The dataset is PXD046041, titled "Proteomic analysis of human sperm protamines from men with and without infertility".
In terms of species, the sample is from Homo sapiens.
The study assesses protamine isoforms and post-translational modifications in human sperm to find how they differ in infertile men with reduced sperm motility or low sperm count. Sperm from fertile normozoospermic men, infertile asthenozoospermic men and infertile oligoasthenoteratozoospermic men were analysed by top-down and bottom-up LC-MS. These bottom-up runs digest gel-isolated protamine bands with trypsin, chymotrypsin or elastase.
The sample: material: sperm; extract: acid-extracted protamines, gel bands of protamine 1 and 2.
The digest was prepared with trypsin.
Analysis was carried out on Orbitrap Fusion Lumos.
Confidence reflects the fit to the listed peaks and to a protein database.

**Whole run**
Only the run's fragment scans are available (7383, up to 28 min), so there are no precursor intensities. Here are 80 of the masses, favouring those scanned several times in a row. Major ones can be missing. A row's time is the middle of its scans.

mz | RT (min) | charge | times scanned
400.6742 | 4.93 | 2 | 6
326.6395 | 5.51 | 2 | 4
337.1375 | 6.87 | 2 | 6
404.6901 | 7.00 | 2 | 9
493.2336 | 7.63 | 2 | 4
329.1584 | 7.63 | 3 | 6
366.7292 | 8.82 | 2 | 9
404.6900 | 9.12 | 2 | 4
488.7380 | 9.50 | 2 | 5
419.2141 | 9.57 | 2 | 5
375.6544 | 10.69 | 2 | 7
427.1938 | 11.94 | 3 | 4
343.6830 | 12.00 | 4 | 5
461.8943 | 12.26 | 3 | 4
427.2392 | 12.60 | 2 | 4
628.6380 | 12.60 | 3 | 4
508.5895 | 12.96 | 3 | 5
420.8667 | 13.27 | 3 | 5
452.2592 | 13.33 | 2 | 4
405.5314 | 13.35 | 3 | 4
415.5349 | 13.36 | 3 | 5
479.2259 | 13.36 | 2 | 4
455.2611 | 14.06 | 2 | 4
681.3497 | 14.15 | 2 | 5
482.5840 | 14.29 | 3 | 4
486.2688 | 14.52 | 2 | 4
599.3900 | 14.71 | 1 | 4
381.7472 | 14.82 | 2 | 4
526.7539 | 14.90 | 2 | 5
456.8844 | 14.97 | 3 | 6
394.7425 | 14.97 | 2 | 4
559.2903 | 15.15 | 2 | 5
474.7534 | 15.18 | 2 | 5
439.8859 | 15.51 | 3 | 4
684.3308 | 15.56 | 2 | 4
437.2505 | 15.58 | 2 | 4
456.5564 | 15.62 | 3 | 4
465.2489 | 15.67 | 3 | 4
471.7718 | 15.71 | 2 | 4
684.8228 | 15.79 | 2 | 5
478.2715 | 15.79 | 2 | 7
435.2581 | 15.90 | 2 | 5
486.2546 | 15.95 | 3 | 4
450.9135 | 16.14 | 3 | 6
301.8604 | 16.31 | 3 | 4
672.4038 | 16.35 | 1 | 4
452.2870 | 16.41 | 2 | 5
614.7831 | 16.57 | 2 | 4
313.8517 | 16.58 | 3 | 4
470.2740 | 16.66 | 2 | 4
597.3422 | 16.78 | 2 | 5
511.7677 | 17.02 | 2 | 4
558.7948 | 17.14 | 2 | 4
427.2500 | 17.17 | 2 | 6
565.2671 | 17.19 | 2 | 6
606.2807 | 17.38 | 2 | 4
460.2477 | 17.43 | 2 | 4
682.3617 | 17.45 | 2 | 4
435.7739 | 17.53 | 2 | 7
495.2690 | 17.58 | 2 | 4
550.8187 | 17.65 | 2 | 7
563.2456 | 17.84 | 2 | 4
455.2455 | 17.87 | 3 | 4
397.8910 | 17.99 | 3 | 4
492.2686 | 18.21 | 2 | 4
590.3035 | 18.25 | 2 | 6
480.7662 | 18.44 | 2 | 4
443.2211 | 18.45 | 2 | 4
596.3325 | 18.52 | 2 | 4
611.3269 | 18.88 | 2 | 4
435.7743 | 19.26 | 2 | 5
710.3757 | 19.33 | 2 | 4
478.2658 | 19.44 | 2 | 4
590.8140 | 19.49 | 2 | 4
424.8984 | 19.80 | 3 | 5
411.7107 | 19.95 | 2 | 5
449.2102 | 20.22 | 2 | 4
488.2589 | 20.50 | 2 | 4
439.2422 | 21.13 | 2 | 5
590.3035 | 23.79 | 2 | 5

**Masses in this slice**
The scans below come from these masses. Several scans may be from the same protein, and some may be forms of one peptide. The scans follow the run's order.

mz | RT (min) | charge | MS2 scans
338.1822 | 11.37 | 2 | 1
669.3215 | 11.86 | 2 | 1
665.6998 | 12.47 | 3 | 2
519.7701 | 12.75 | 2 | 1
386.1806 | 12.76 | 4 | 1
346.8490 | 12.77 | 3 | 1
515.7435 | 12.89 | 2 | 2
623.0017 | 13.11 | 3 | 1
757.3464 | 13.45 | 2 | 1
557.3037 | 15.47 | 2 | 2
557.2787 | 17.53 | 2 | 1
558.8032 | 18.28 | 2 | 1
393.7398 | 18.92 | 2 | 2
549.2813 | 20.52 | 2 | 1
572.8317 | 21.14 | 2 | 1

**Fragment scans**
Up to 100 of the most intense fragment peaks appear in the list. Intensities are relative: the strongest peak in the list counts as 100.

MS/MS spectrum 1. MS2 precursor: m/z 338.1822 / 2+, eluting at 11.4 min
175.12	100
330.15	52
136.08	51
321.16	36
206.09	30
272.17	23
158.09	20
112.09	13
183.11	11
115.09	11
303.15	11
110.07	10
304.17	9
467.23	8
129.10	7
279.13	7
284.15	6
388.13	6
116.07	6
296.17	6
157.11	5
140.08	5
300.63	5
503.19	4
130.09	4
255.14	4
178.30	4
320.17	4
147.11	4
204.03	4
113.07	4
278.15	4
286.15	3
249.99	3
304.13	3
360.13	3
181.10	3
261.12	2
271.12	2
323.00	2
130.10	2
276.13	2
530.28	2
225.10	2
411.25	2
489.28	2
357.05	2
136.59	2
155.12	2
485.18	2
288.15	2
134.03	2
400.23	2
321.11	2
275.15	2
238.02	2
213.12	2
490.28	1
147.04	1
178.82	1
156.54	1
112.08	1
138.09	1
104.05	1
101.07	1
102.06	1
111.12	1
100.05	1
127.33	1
Top hit: AGFAGPR (0.55)
Peaks accounted for:
mz,ion
175.12,y1
272.17,y2
158.09,y1-NH3
112.09,imm R-NH3
157.11,y1-H2O
255.14,y2-NH3
276.13,b3
530.28,y5-NH3
400.23,y4
101.07,a2

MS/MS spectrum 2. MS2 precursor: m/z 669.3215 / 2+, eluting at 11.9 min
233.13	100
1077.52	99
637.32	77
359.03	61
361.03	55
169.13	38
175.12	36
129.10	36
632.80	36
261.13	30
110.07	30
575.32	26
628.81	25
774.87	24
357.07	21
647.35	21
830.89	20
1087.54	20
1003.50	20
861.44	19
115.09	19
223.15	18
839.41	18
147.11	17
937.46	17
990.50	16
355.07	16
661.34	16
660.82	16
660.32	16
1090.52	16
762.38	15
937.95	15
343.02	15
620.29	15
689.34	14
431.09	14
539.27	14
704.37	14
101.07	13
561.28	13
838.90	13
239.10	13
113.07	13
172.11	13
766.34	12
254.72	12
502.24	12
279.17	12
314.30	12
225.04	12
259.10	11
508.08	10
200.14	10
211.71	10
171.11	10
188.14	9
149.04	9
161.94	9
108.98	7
Top hit: M(+15.99)ISEVDREGTGK (0.99)
Peaks accounted for:
mz,ion
233.13,a2
1077.52,y10
637.32,prec-CH4SO^2+
129.10,y1-H2O
261.13,b2
647.35,y6
861.44,y8
147.11,y1
990.50,y9
660.82,prec-NH3^2+
660.32,prec-H2O^2+
762.38,y7
539.27,y10^2+

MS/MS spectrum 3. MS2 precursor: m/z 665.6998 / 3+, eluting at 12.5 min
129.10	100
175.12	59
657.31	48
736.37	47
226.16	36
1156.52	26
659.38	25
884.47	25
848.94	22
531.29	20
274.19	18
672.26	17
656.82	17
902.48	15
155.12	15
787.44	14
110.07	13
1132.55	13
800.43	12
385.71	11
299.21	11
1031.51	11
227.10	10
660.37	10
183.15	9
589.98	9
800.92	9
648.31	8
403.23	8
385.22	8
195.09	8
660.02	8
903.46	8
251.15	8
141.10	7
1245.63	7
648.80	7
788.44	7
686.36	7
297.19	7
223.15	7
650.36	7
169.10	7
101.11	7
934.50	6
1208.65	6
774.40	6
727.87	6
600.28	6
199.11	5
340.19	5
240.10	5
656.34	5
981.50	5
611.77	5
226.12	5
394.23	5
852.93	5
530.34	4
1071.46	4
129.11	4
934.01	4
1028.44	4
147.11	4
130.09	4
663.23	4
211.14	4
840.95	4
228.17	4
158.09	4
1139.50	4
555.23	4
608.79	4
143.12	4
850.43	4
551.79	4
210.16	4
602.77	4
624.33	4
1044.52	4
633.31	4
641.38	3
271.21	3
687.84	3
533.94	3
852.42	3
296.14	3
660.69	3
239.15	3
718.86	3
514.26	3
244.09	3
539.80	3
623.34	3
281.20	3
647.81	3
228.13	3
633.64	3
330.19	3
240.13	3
Top hit: KVAPKPELTEDQKQEVR (0.99)
Peaks accounted for:
mz,ion
175.12,y1
736.37,y12^2+
226.16,int PK
659.38,y5
884.47,y15^2+
848.94,y14^2+
531.29,y4
274.19,y2
902.48,y7
787.44,y6
1132.55,y9
800.43,y13^2+
385.71,y6-NH3^2+
299.21,b3
1031.51,y8
227.10,int PE
589.98,y15^3+
403.23,y3
385.22,y3-H2O
660.02,prec-NH3^3+
141.10,b3-H2O^2+
1245.63,y10
788.44,b14-NH3^2+
297.19,int APK
169.10,int AP
101.11,a1
934.50,y16^2+ iso1
1208.65,b11
727.87,y12-NH3^2+
199.11,int PE-CO
340.19,int PEL
394.23,y6^2+
852.93,b15-NH3^2+
129.11,imm R
934.01,y16^2+
211.14,b2-NH3
228.17,b2
158.09,y1-NH3
210.16,b2-H2O
641.38,y5-H2O
271.21,a3
687.84,y11^2+
514.26,y4-NH3
244.09,int DQ
281.20,b3-H2O
330.19,y5^2+

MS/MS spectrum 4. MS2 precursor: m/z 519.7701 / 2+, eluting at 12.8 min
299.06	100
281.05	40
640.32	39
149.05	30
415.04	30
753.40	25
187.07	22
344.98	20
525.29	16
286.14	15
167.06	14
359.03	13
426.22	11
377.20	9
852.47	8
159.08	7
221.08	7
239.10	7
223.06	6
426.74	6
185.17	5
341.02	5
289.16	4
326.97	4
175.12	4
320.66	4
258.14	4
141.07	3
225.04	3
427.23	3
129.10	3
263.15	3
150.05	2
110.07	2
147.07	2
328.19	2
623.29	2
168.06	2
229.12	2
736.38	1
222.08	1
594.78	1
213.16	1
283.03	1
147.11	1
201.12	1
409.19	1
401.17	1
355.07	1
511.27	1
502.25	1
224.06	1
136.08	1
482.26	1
Top hit: GEVIDVHNR (0.99)
Peaks accounted for:
mz,ion
640.32,y5
753.40,y6
187.07,b2
525.29,y4
286.14,b3
426.22,y3
377.20,y6^2+
852.47,y7
159.08,a2
426.74,y7^2+
289.16,y2
175.12,y1
320.66,y5^2+
258.14,a3
263.15,y4^2+
110.07,imm H
328.19,int VID
623.29,y5-NH3
736.38,y6-NH3
409.19,y3-NH3
482.26,y8-H2O^2+

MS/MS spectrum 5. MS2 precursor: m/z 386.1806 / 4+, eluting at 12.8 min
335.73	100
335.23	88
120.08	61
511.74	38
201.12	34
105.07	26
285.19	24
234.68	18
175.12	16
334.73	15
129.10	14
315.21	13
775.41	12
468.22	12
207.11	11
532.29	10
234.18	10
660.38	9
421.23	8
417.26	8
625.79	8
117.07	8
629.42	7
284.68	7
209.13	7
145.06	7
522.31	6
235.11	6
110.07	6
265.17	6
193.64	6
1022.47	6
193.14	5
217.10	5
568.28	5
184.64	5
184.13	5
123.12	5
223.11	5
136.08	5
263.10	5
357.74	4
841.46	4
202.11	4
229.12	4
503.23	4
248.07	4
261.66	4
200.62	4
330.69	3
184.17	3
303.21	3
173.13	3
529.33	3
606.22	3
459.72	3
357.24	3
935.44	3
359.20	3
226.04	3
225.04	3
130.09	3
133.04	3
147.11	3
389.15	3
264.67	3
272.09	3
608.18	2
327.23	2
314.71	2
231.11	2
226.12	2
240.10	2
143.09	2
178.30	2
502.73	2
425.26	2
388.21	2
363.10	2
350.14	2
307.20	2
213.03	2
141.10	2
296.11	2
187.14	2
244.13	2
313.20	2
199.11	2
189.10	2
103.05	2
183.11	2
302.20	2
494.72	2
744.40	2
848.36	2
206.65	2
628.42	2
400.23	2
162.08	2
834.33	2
Top hit: GSFDISC(+57.02)DKDNKR (0.99)
Peaks accounted for:
mz,ion
120.08,imm F
511.74,y8^2+
175.12,y1
775.41,y6
468.22,y7^2+
532.29,y4
660.38,y5
417.26,y3
625.79,y10^2+
117.07,a2
209.13,y3^2+
145.06,b2
1022.47,y8
568.28,y9^2+
200.62,y3-NH3^2+
330.69,y5^2+
303.21,y2
935.44,y7
133.04,imm C(cam)
389.15,b4-H2O
502.73,y8-H2O^2+
388.21,y6^2+
363.10,int SC(+57.02)D
350.14,int SFD
400.23,y3-NH3

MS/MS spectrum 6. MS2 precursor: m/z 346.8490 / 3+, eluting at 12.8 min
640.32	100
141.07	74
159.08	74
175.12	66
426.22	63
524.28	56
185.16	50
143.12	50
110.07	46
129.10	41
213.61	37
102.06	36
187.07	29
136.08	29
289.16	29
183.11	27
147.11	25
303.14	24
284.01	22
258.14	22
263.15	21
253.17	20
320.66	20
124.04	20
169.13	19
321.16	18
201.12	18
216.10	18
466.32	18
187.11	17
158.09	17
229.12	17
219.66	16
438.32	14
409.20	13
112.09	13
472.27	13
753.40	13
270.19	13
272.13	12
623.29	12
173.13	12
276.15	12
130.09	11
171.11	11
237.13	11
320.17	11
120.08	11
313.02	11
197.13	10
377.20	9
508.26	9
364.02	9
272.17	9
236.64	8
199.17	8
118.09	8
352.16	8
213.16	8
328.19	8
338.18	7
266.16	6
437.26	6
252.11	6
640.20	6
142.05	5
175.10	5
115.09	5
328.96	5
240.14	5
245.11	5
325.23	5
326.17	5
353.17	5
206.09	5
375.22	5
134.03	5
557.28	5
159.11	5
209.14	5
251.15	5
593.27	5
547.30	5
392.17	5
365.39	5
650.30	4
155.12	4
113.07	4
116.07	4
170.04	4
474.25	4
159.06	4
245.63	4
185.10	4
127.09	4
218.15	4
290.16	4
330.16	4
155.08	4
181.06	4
Same neutral mass as scan 4, at another charge and at about the same time. The peaks in common include scan 4's y1, y2, y3, y4^2+, y5, y5^2+, y6 and y6^2+.
Top hit: GEVIDVHNR (0.99)
Peaks accounted for:
mz,ion
640.32,y5
159.08,a2
175.12,y1
426.22,y3
110.07,imm H
213.61,y3^2+
102.06,imm E
187.07,b2
289.16,y2
258.14,a3
263.15,y4^2+
320.66,y5^2+
158.09,y1-NH3
409.20,y3-NH3
112.09,imm R-NH3
753.40,y6
272.13,y2-NH3
623.29,y5-NH3
377.20,y6^2+
508.26,y4-NH3
328.19,int VID

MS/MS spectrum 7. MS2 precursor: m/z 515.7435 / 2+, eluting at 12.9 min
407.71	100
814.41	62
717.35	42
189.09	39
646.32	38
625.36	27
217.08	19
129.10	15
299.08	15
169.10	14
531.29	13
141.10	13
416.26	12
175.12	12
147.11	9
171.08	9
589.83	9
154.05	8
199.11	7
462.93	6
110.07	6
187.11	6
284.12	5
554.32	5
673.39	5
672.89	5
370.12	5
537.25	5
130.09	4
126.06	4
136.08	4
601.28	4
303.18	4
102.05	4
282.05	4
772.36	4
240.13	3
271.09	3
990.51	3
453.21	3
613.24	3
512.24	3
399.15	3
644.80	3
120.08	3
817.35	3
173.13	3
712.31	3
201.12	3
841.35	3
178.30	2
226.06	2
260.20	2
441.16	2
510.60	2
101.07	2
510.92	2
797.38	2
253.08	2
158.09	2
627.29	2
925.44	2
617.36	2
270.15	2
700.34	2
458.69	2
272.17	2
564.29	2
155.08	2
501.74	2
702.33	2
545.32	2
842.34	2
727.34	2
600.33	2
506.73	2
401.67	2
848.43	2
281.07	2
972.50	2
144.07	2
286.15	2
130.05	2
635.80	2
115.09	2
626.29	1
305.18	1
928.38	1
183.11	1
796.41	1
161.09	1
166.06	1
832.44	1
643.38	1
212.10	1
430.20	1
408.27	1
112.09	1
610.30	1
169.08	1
Top hit: SEPADDLQR (0.99)
Peaks accounted for:
mz,ion
407.71,y7^2+
814.41,y7
717.35,y6
189.09,a2
646.32,y5
217.08,b2
169.10,int PA
531.29,y4
141.10,int PA-CO
416.26,y3
175.12,y1
284.12,int PAD
303.18,y2
102.05,imm E
512.24,int PADDL
399.15,int PADD
101.07,imm Q
797.38,y7-NH3
158.09,y1-NH3
925.44,y8-H2O
286.15,y2-NH3
112.09,imm R-NH3

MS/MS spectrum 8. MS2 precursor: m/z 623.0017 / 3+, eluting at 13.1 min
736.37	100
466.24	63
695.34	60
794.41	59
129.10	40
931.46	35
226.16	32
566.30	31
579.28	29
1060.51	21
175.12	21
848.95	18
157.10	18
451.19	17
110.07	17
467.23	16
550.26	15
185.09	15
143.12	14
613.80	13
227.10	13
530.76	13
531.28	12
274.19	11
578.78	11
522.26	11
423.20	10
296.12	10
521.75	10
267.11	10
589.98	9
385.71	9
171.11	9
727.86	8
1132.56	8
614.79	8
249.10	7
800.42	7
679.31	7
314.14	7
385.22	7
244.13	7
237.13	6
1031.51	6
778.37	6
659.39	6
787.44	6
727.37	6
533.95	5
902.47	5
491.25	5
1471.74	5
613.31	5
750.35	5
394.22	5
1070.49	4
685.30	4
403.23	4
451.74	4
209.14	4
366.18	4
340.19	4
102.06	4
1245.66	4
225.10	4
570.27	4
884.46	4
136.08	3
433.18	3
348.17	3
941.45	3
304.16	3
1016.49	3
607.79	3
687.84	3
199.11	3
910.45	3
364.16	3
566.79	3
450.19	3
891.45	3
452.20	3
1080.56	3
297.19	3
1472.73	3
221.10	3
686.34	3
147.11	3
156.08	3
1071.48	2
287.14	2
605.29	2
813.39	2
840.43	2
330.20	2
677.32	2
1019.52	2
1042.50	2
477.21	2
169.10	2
Compared with scan 3, this peptide measures about 128.09 Da lighter. Recurring here: scan 3's y9, y10, y11^2+, y12^2+, y13^2+, y14^2+, y15^2+ and y15^3+. Moved by the same mass: scan 3's b3 to 171.11 (b2 here), b11 to 1080.56 (b10 here).
Top hit: VAPKPELTEDQKQEVR (0.99)
Peaks accounted for:
mz,ion
736.37,y12^2+
566.30,y14^3+
175.12,y1
848.95,y14^2+
143.12,a2
531.28,y4
274.19,y2
589.98,y15^3+
385.71,y6-NH3^2+
171.11,b2
727.86,y12-NH3^2+
1132.56,y9
800.42,y13^2+
385.22,y3-H2O
1031.51,y8
659.39,y5
787.44,y6
727.37,y12-H2O^2+
533.95,y13^3+
902.47,y7
1471.74,y12
394.22,y6^2+
685.30,int PELTED
403.23,y3
451.74,y7^2+
340.19,int PEL
102.06,imm E
1245.66,y10
570.27,int PELTE
884.46,y15^2+
687.84,y11^2+
566.79,y9^2+
1080.56,b10
297.19,int APK
840.43,y14-NH3^2+
330.20,y5^2+

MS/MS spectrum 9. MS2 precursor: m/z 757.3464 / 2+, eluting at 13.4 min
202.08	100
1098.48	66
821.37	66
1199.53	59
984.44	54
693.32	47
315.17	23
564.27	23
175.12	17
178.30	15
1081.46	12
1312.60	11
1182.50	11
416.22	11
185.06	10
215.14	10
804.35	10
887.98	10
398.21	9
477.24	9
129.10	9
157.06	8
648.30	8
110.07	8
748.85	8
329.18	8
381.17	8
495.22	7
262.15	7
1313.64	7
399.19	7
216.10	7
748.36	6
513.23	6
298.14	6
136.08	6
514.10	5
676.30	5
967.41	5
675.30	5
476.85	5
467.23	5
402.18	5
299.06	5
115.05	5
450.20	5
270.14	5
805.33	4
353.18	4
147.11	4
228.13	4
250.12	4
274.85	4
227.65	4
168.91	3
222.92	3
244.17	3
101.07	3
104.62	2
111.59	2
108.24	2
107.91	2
Top hit: SNLTNYQESNTSR (0.99)
Peaks accounted for:
mz,ion
202.08,b2
1098.48,y9
821.37,b7
1199.53,y10
984.44,y8
693.32,b6
315.17,b3
564.27,y5
175.12,y1
1081.46,y9-NH3
1312.60,y11
1182.50,y10-NH3
416.22,b4
185.06,b2-NH3
215.14,int LT
804.35,b7-NH3
398.21,b4-H2O
477.24,y4
648.30,y11-NH3^2+
329.18,int NLT
262.15,y2
399.19,b4-NH3
216.10,int TN
513.23,b5-NH3
298.14,b3-NH3
136.08,imm Y
676.30,b6-NH3
967.41,y8-NH3
675.30,b6-H2O
402.18,y7-H2O^2+
101.07,imm Q

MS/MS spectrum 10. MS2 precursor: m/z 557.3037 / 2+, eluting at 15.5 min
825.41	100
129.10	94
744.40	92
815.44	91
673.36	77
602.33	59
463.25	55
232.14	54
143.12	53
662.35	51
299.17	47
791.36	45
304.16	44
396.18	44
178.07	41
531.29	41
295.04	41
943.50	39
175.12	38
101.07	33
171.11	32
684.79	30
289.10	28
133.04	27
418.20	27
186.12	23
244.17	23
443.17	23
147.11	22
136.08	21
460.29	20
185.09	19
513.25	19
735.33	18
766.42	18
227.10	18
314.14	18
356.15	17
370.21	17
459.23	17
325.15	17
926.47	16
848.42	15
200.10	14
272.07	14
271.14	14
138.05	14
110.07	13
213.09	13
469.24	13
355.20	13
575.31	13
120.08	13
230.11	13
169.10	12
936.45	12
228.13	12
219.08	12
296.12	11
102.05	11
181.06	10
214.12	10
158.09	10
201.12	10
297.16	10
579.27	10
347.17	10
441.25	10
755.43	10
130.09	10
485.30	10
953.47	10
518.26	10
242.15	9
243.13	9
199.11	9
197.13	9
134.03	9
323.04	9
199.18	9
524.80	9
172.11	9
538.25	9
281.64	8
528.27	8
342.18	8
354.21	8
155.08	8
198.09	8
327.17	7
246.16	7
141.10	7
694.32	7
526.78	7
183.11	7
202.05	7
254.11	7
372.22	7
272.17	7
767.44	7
Top hit: KGSPAKPSEGR (0.90)
Peaks accounted for:
mz,ion
744.40,y7
673.36,y6
232.14,y2
175.12,y1
186.12,b2
370.21,b4
169.10,b2-NH3
102.05,imm E
158.09,y1-NH3
441.25,b5

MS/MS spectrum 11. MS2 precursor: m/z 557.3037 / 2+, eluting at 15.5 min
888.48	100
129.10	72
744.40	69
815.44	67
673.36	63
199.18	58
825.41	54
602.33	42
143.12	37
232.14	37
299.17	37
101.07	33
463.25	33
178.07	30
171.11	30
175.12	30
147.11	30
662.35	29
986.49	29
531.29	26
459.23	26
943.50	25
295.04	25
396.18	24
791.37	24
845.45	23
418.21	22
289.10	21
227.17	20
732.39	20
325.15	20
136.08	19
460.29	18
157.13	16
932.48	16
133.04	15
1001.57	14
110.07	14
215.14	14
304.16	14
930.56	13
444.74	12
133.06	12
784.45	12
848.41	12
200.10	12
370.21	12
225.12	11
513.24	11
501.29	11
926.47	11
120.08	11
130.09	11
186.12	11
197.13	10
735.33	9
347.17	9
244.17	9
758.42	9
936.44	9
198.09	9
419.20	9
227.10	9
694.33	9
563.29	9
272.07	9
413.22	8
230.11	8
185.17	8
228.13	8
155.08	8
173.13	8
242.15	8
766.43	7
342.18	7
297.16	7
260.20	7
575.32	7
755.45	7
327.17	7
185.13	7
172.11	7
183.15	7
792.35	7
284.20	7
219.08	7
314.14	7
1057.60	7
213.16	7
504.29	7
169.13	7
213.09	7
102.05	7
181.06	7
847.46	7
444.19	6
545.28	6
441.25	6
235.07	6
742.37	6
Same precursor as scan 10 and at about the same time. Recurring here: scan 10's b2, b4, b5, y1, y2, y6 and y7.
Top hit: KGSPAKPSEGR (0.90)
Peaks accounted for:
mz,ion
744.40,y7
673.36,y6
232.14,y2
175.12,y1
370.21,b4
186.12,b2
102.05,imm E
441.25,b5

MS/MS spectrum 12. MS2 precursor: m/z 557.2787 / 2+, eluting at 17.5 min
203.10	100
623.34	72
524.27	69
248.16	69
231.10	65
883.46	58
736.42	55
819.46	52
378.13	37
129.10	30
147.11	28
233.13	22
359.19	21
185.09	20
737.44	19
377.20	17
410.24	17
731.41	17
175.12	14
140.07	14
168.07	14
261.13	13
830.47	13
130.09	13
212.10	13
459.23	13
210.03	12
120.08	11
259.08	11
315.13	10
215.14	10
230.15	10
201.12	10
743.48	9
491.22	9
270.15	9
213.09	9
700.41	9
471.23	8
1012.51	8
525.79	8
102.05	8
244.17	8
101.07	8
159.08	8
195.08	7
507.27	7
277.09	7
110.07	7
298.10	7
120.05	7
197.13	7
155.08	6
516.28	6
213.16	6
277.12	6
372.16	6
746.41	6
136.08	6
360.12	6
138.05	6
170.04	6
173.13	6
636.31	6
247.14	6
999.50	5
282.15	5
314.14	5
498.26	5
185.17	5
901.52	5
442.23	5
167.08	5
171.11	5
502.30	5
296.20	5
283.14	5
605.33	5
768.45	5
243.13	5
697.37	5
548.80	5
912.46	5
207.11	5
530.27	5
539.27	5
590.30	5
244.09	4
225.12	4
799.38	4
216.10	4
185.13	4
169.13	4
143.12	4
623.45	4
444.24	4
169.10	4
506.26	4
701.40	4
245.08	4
Top hit: TEM(+15.99)IVFETK (0.99)
Peaks accounted for:
mz,ion
203.10,a2
623.34,y5
524.27,y4
248.16,y2
231.10,b2
883.46,y7
736.42,y6
819.46,y7-CH4SO
378.13,b3
129.10,y1-H2O
147.11,y1
233.13,int M(+15.99)I-CO
359.19,y3-H2O
377.20,y3
410.24,y7-CH4SO^2+
261.13,int M(+15.99)I
130.09,y1-NH3
120.08,imm F
259.08,int EM(+15.99)-H2O
230.15,y2-H2O
491.22,b4
213.09,b2-H2O
102.05,imm E
507.27,int M(+15.99)IVF
277.09,int EM(+15.99)
213.16,int IV
277.12,int FE
360.12,b3-H2O
247.14,int VF
314.14,b3-CH4SO
185.17,int IV-CO
442.23,y7^2+
605.33,y5-H2O
506.26,y4-H2O

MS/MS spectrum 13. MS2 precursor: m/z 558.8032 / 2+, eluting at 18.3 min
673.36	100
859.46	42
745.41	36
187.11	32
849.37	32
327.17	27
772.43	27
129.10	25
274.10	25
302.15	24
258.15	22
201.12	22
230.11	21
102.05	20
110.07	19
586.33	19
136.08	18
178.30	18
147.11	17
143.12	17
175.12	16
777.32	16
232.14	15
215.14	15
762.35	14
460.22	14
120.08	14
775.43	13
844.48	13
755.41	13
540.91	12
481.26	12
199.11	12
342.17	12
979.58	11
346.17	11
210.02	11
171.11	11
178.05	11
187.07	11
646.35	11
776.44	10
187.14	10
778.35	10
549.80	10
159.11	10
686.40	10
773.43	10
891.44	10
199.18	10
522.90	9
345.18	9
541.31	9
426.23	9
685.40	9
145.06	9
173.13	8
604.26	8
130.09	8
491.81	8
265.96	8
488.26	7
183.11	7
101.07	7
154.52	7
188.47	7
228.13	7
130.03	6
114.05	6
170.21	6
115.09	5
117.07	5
Top hit: SGLSVSSLRPN (0.99)
Peaks accounted for:
mz,ion
673.36,y6
859.46,y8
327.17,b4-H2O
772.43,y7
258.15,b3
230.11,y2
586.33,y5
755.41,y7-NH3
549.80,prec-H2O^2+
345.18,b4
426.23,b5-H2O
145.06,b2
117.07,a2

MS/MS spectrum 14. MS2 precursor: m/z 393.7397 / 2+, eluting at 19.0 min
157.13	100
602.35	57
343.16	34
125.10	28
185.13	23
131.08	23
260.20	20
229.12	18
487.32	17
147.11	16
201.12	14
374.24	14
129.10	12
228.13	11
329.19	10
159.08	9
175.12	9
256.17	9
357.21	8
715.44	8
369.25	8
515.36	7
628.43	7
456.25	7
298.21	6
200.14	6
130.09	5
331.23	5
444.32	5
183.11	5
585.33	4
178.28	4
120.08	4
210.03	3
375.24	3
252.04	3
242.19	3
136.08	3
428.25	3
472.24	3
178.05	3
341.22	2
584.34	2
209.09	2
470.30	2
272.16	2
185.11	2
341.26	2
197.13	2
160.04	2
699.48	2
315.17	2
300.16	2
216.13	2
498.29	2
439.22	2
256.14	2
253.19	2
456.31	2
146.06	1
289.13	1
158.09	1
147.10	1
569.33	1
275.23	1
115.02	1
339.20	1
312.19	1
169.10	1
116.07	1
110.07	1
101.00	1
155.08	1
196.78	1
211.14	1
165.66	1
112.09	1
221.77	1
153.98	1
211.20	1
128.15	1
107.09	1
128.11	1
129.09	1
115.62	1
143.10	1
Top hit: ALDLNLK (0.99)
Peaks accounted for:
mz,ion
157.13,a2
602.35,y5
343.16,int DLN
185.13,b2
260.20,y2
229.12,int LD
487.32,y4
147.11,y1
201.12,int LD-CO
374.24,y3
129.10,y1-H2O
228.13,int LN
357.21,y3-NH3
715.44,y6
456.25,int LDLN
200.14,int LN-CO
130.09,y1-NH3
585.33,y5-NH3
242.19,y2-H2O
341.22,int LNL
584.34,y5-H2O
470.30,y4-NH3
272.16,a3
300.16,b3

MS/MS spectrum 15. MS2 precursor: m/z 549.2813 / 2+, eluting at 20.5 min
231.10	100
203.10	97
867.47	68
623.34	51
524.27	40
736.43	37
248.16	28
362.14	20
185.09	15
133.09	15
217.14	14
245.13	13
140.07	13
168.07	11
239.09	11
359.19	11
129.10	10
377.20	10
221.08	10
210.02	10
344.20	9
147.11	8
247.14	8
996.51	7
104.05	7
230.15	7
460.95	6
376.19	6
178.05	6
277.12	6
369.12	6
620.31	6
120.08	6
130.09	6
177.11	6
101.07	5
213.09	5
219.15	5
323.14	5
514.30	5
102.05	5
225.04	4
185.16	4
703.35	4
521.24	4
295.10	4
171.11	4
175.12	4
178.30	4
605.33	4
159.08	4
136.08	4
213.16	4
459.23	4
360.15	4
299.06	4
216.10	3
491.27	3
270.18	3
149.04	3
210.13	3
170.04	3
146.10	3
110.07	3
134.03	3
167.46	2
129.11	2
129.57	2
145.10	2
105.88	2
Relative to scan 12, this peptide measures about 15.99 Da lighter. The peaks in common include that scan's b2, y1, y2, y3, y4, y5 and y6. Shifted by that mass: that scan's b3 to 362.14, y7 to 867.47.
Top hit: TEMIVFETK (0.99)
Peaks accounted for:
mz,ion
231.10,b2
203.10,a2
867.47,y7
623.34,y5
524.27,y4
736.43,y6
248.16,y2
362.14,b3
217.14,int MI-CO
245.13,int MI
359.19,y3-H2O
129.10,y1-H2O
377.20,y3
344.20,int MIV
147.11,y1
247.14,int VF
996.51,y8
104.05,imm M
230.15,y2-H2O
376.19,int VFE
277.12,int FE
120.08,imm F
130.09,y1-NH3
213.09,b2-H2O
219.15,int VF-CO
102.05,imm E
185.16,int IV-CO
703.35,b6-H2O
605.33,y5-H2O
213.16,int IV
491.27,int MIVF

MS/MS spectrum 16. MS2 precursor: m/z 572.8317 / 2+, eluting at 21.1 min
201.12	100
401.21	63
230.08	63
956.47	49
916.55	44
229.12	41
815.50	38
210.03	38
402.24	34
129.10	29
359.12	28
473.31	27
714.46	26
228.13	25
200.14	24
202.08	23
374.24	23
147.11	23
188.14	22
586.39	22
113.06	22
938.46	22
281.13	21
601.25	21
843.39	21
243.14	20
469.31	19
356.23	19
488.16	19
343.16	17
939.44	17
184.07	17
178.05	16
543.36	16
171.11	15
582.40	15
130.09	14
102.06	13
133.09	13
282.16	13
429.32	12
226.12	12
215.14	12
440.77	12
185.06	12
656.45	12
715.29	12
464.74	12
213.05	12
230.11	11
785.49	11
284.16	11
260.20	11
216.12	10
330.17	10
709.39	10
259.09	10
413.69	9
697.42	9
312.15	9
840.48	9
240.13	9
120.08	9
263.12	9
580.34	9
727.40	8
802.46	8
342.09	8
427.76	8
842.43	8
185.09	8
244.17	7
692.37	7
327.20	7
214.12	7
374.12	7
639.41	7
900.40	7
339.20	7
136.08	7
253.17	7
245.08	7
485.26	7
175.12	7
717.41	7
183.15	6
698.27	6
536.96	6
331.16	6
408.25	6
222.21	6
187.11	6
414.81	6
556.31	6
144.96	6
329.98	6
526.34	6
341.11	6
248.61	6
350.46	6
Top hit: DLTTQIVNIK (0.99)
Peaks accounted for:
mz,ion
201.12,a2
916.55,y8
229.12,b2
815.50,y7
129.10,y1-H2O
473.31,y4
714.46,y6
374.24,y3
147.11,y1
586.39,y5
356.23,y3-H2O
130.09,y1-NH3
260.20,y2
330.17,b3
697.42,y6-NH3
312.15,b3-H2O
327.20,int IVN
331.16,int TTQ

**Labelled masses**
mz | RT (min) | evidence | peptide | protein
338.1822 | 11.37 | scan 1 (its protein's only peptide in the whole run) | AGFAGPR (uncertain) | DLL3, if the peptide is right (rests on one peptide)
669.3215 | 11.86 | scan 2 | M(+15.99)ISEVDREGTGK | CETN1
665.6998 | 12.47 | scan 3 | KVAPKPELTEDQKQEVR | CETN1
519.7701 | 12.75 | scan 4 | GEVIDVHNR | GARIN3 (or a close relative)
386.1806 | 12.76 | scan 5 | GSFDISC(+57.02)DKDNKR | CAMP
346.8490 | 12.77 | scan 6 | GEVIDVHNR | GARIN3 (or a close relative)
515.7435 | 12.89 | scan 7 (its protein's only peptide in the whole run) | SEPADDLQR | FMR1NB (rests on one peptide)
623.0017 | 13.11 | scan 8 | VAPKPELTEDQKQEVR | CETN1
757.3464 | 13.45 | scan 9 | SNLTNYQESNTSR | TEKT3
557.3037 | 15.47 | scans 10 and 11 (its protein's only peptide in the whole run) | KGSPAKPSEGR | NDUFV3 (rests on one peptide)
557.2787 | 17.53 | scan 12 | TEM(+15.99)IVFETK | GARIN3
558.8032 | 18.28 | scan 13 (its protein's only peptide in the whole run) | SGLSVSSLRPN | EEF1D (rests on one peptide)
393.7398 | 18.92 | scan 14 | ALDLNLK | UQCRB (or a close relative)
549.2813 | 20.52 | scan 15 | TEMIVFETK | GARIN3
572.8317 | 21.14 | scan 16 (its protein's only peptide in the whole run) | DLTTQIVNIK | CFAP100 (rests on one peptide)

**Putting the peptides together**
- Scans 2, 3 and 8: 3 peptides of Centrin-1 (CETN1, Q12798). These scans cover residues 18-34 and 72-83 of its 172 residues.
- Scans 4, 6, 12 and 15: 2 peptides of Golgi-associated RAB2 interactor protein 3 (GARIN3, Q8TC56). These scans cover residues 58-66 and 595-603 of its 605 residues. 1 of the peptides could also come from a close relative.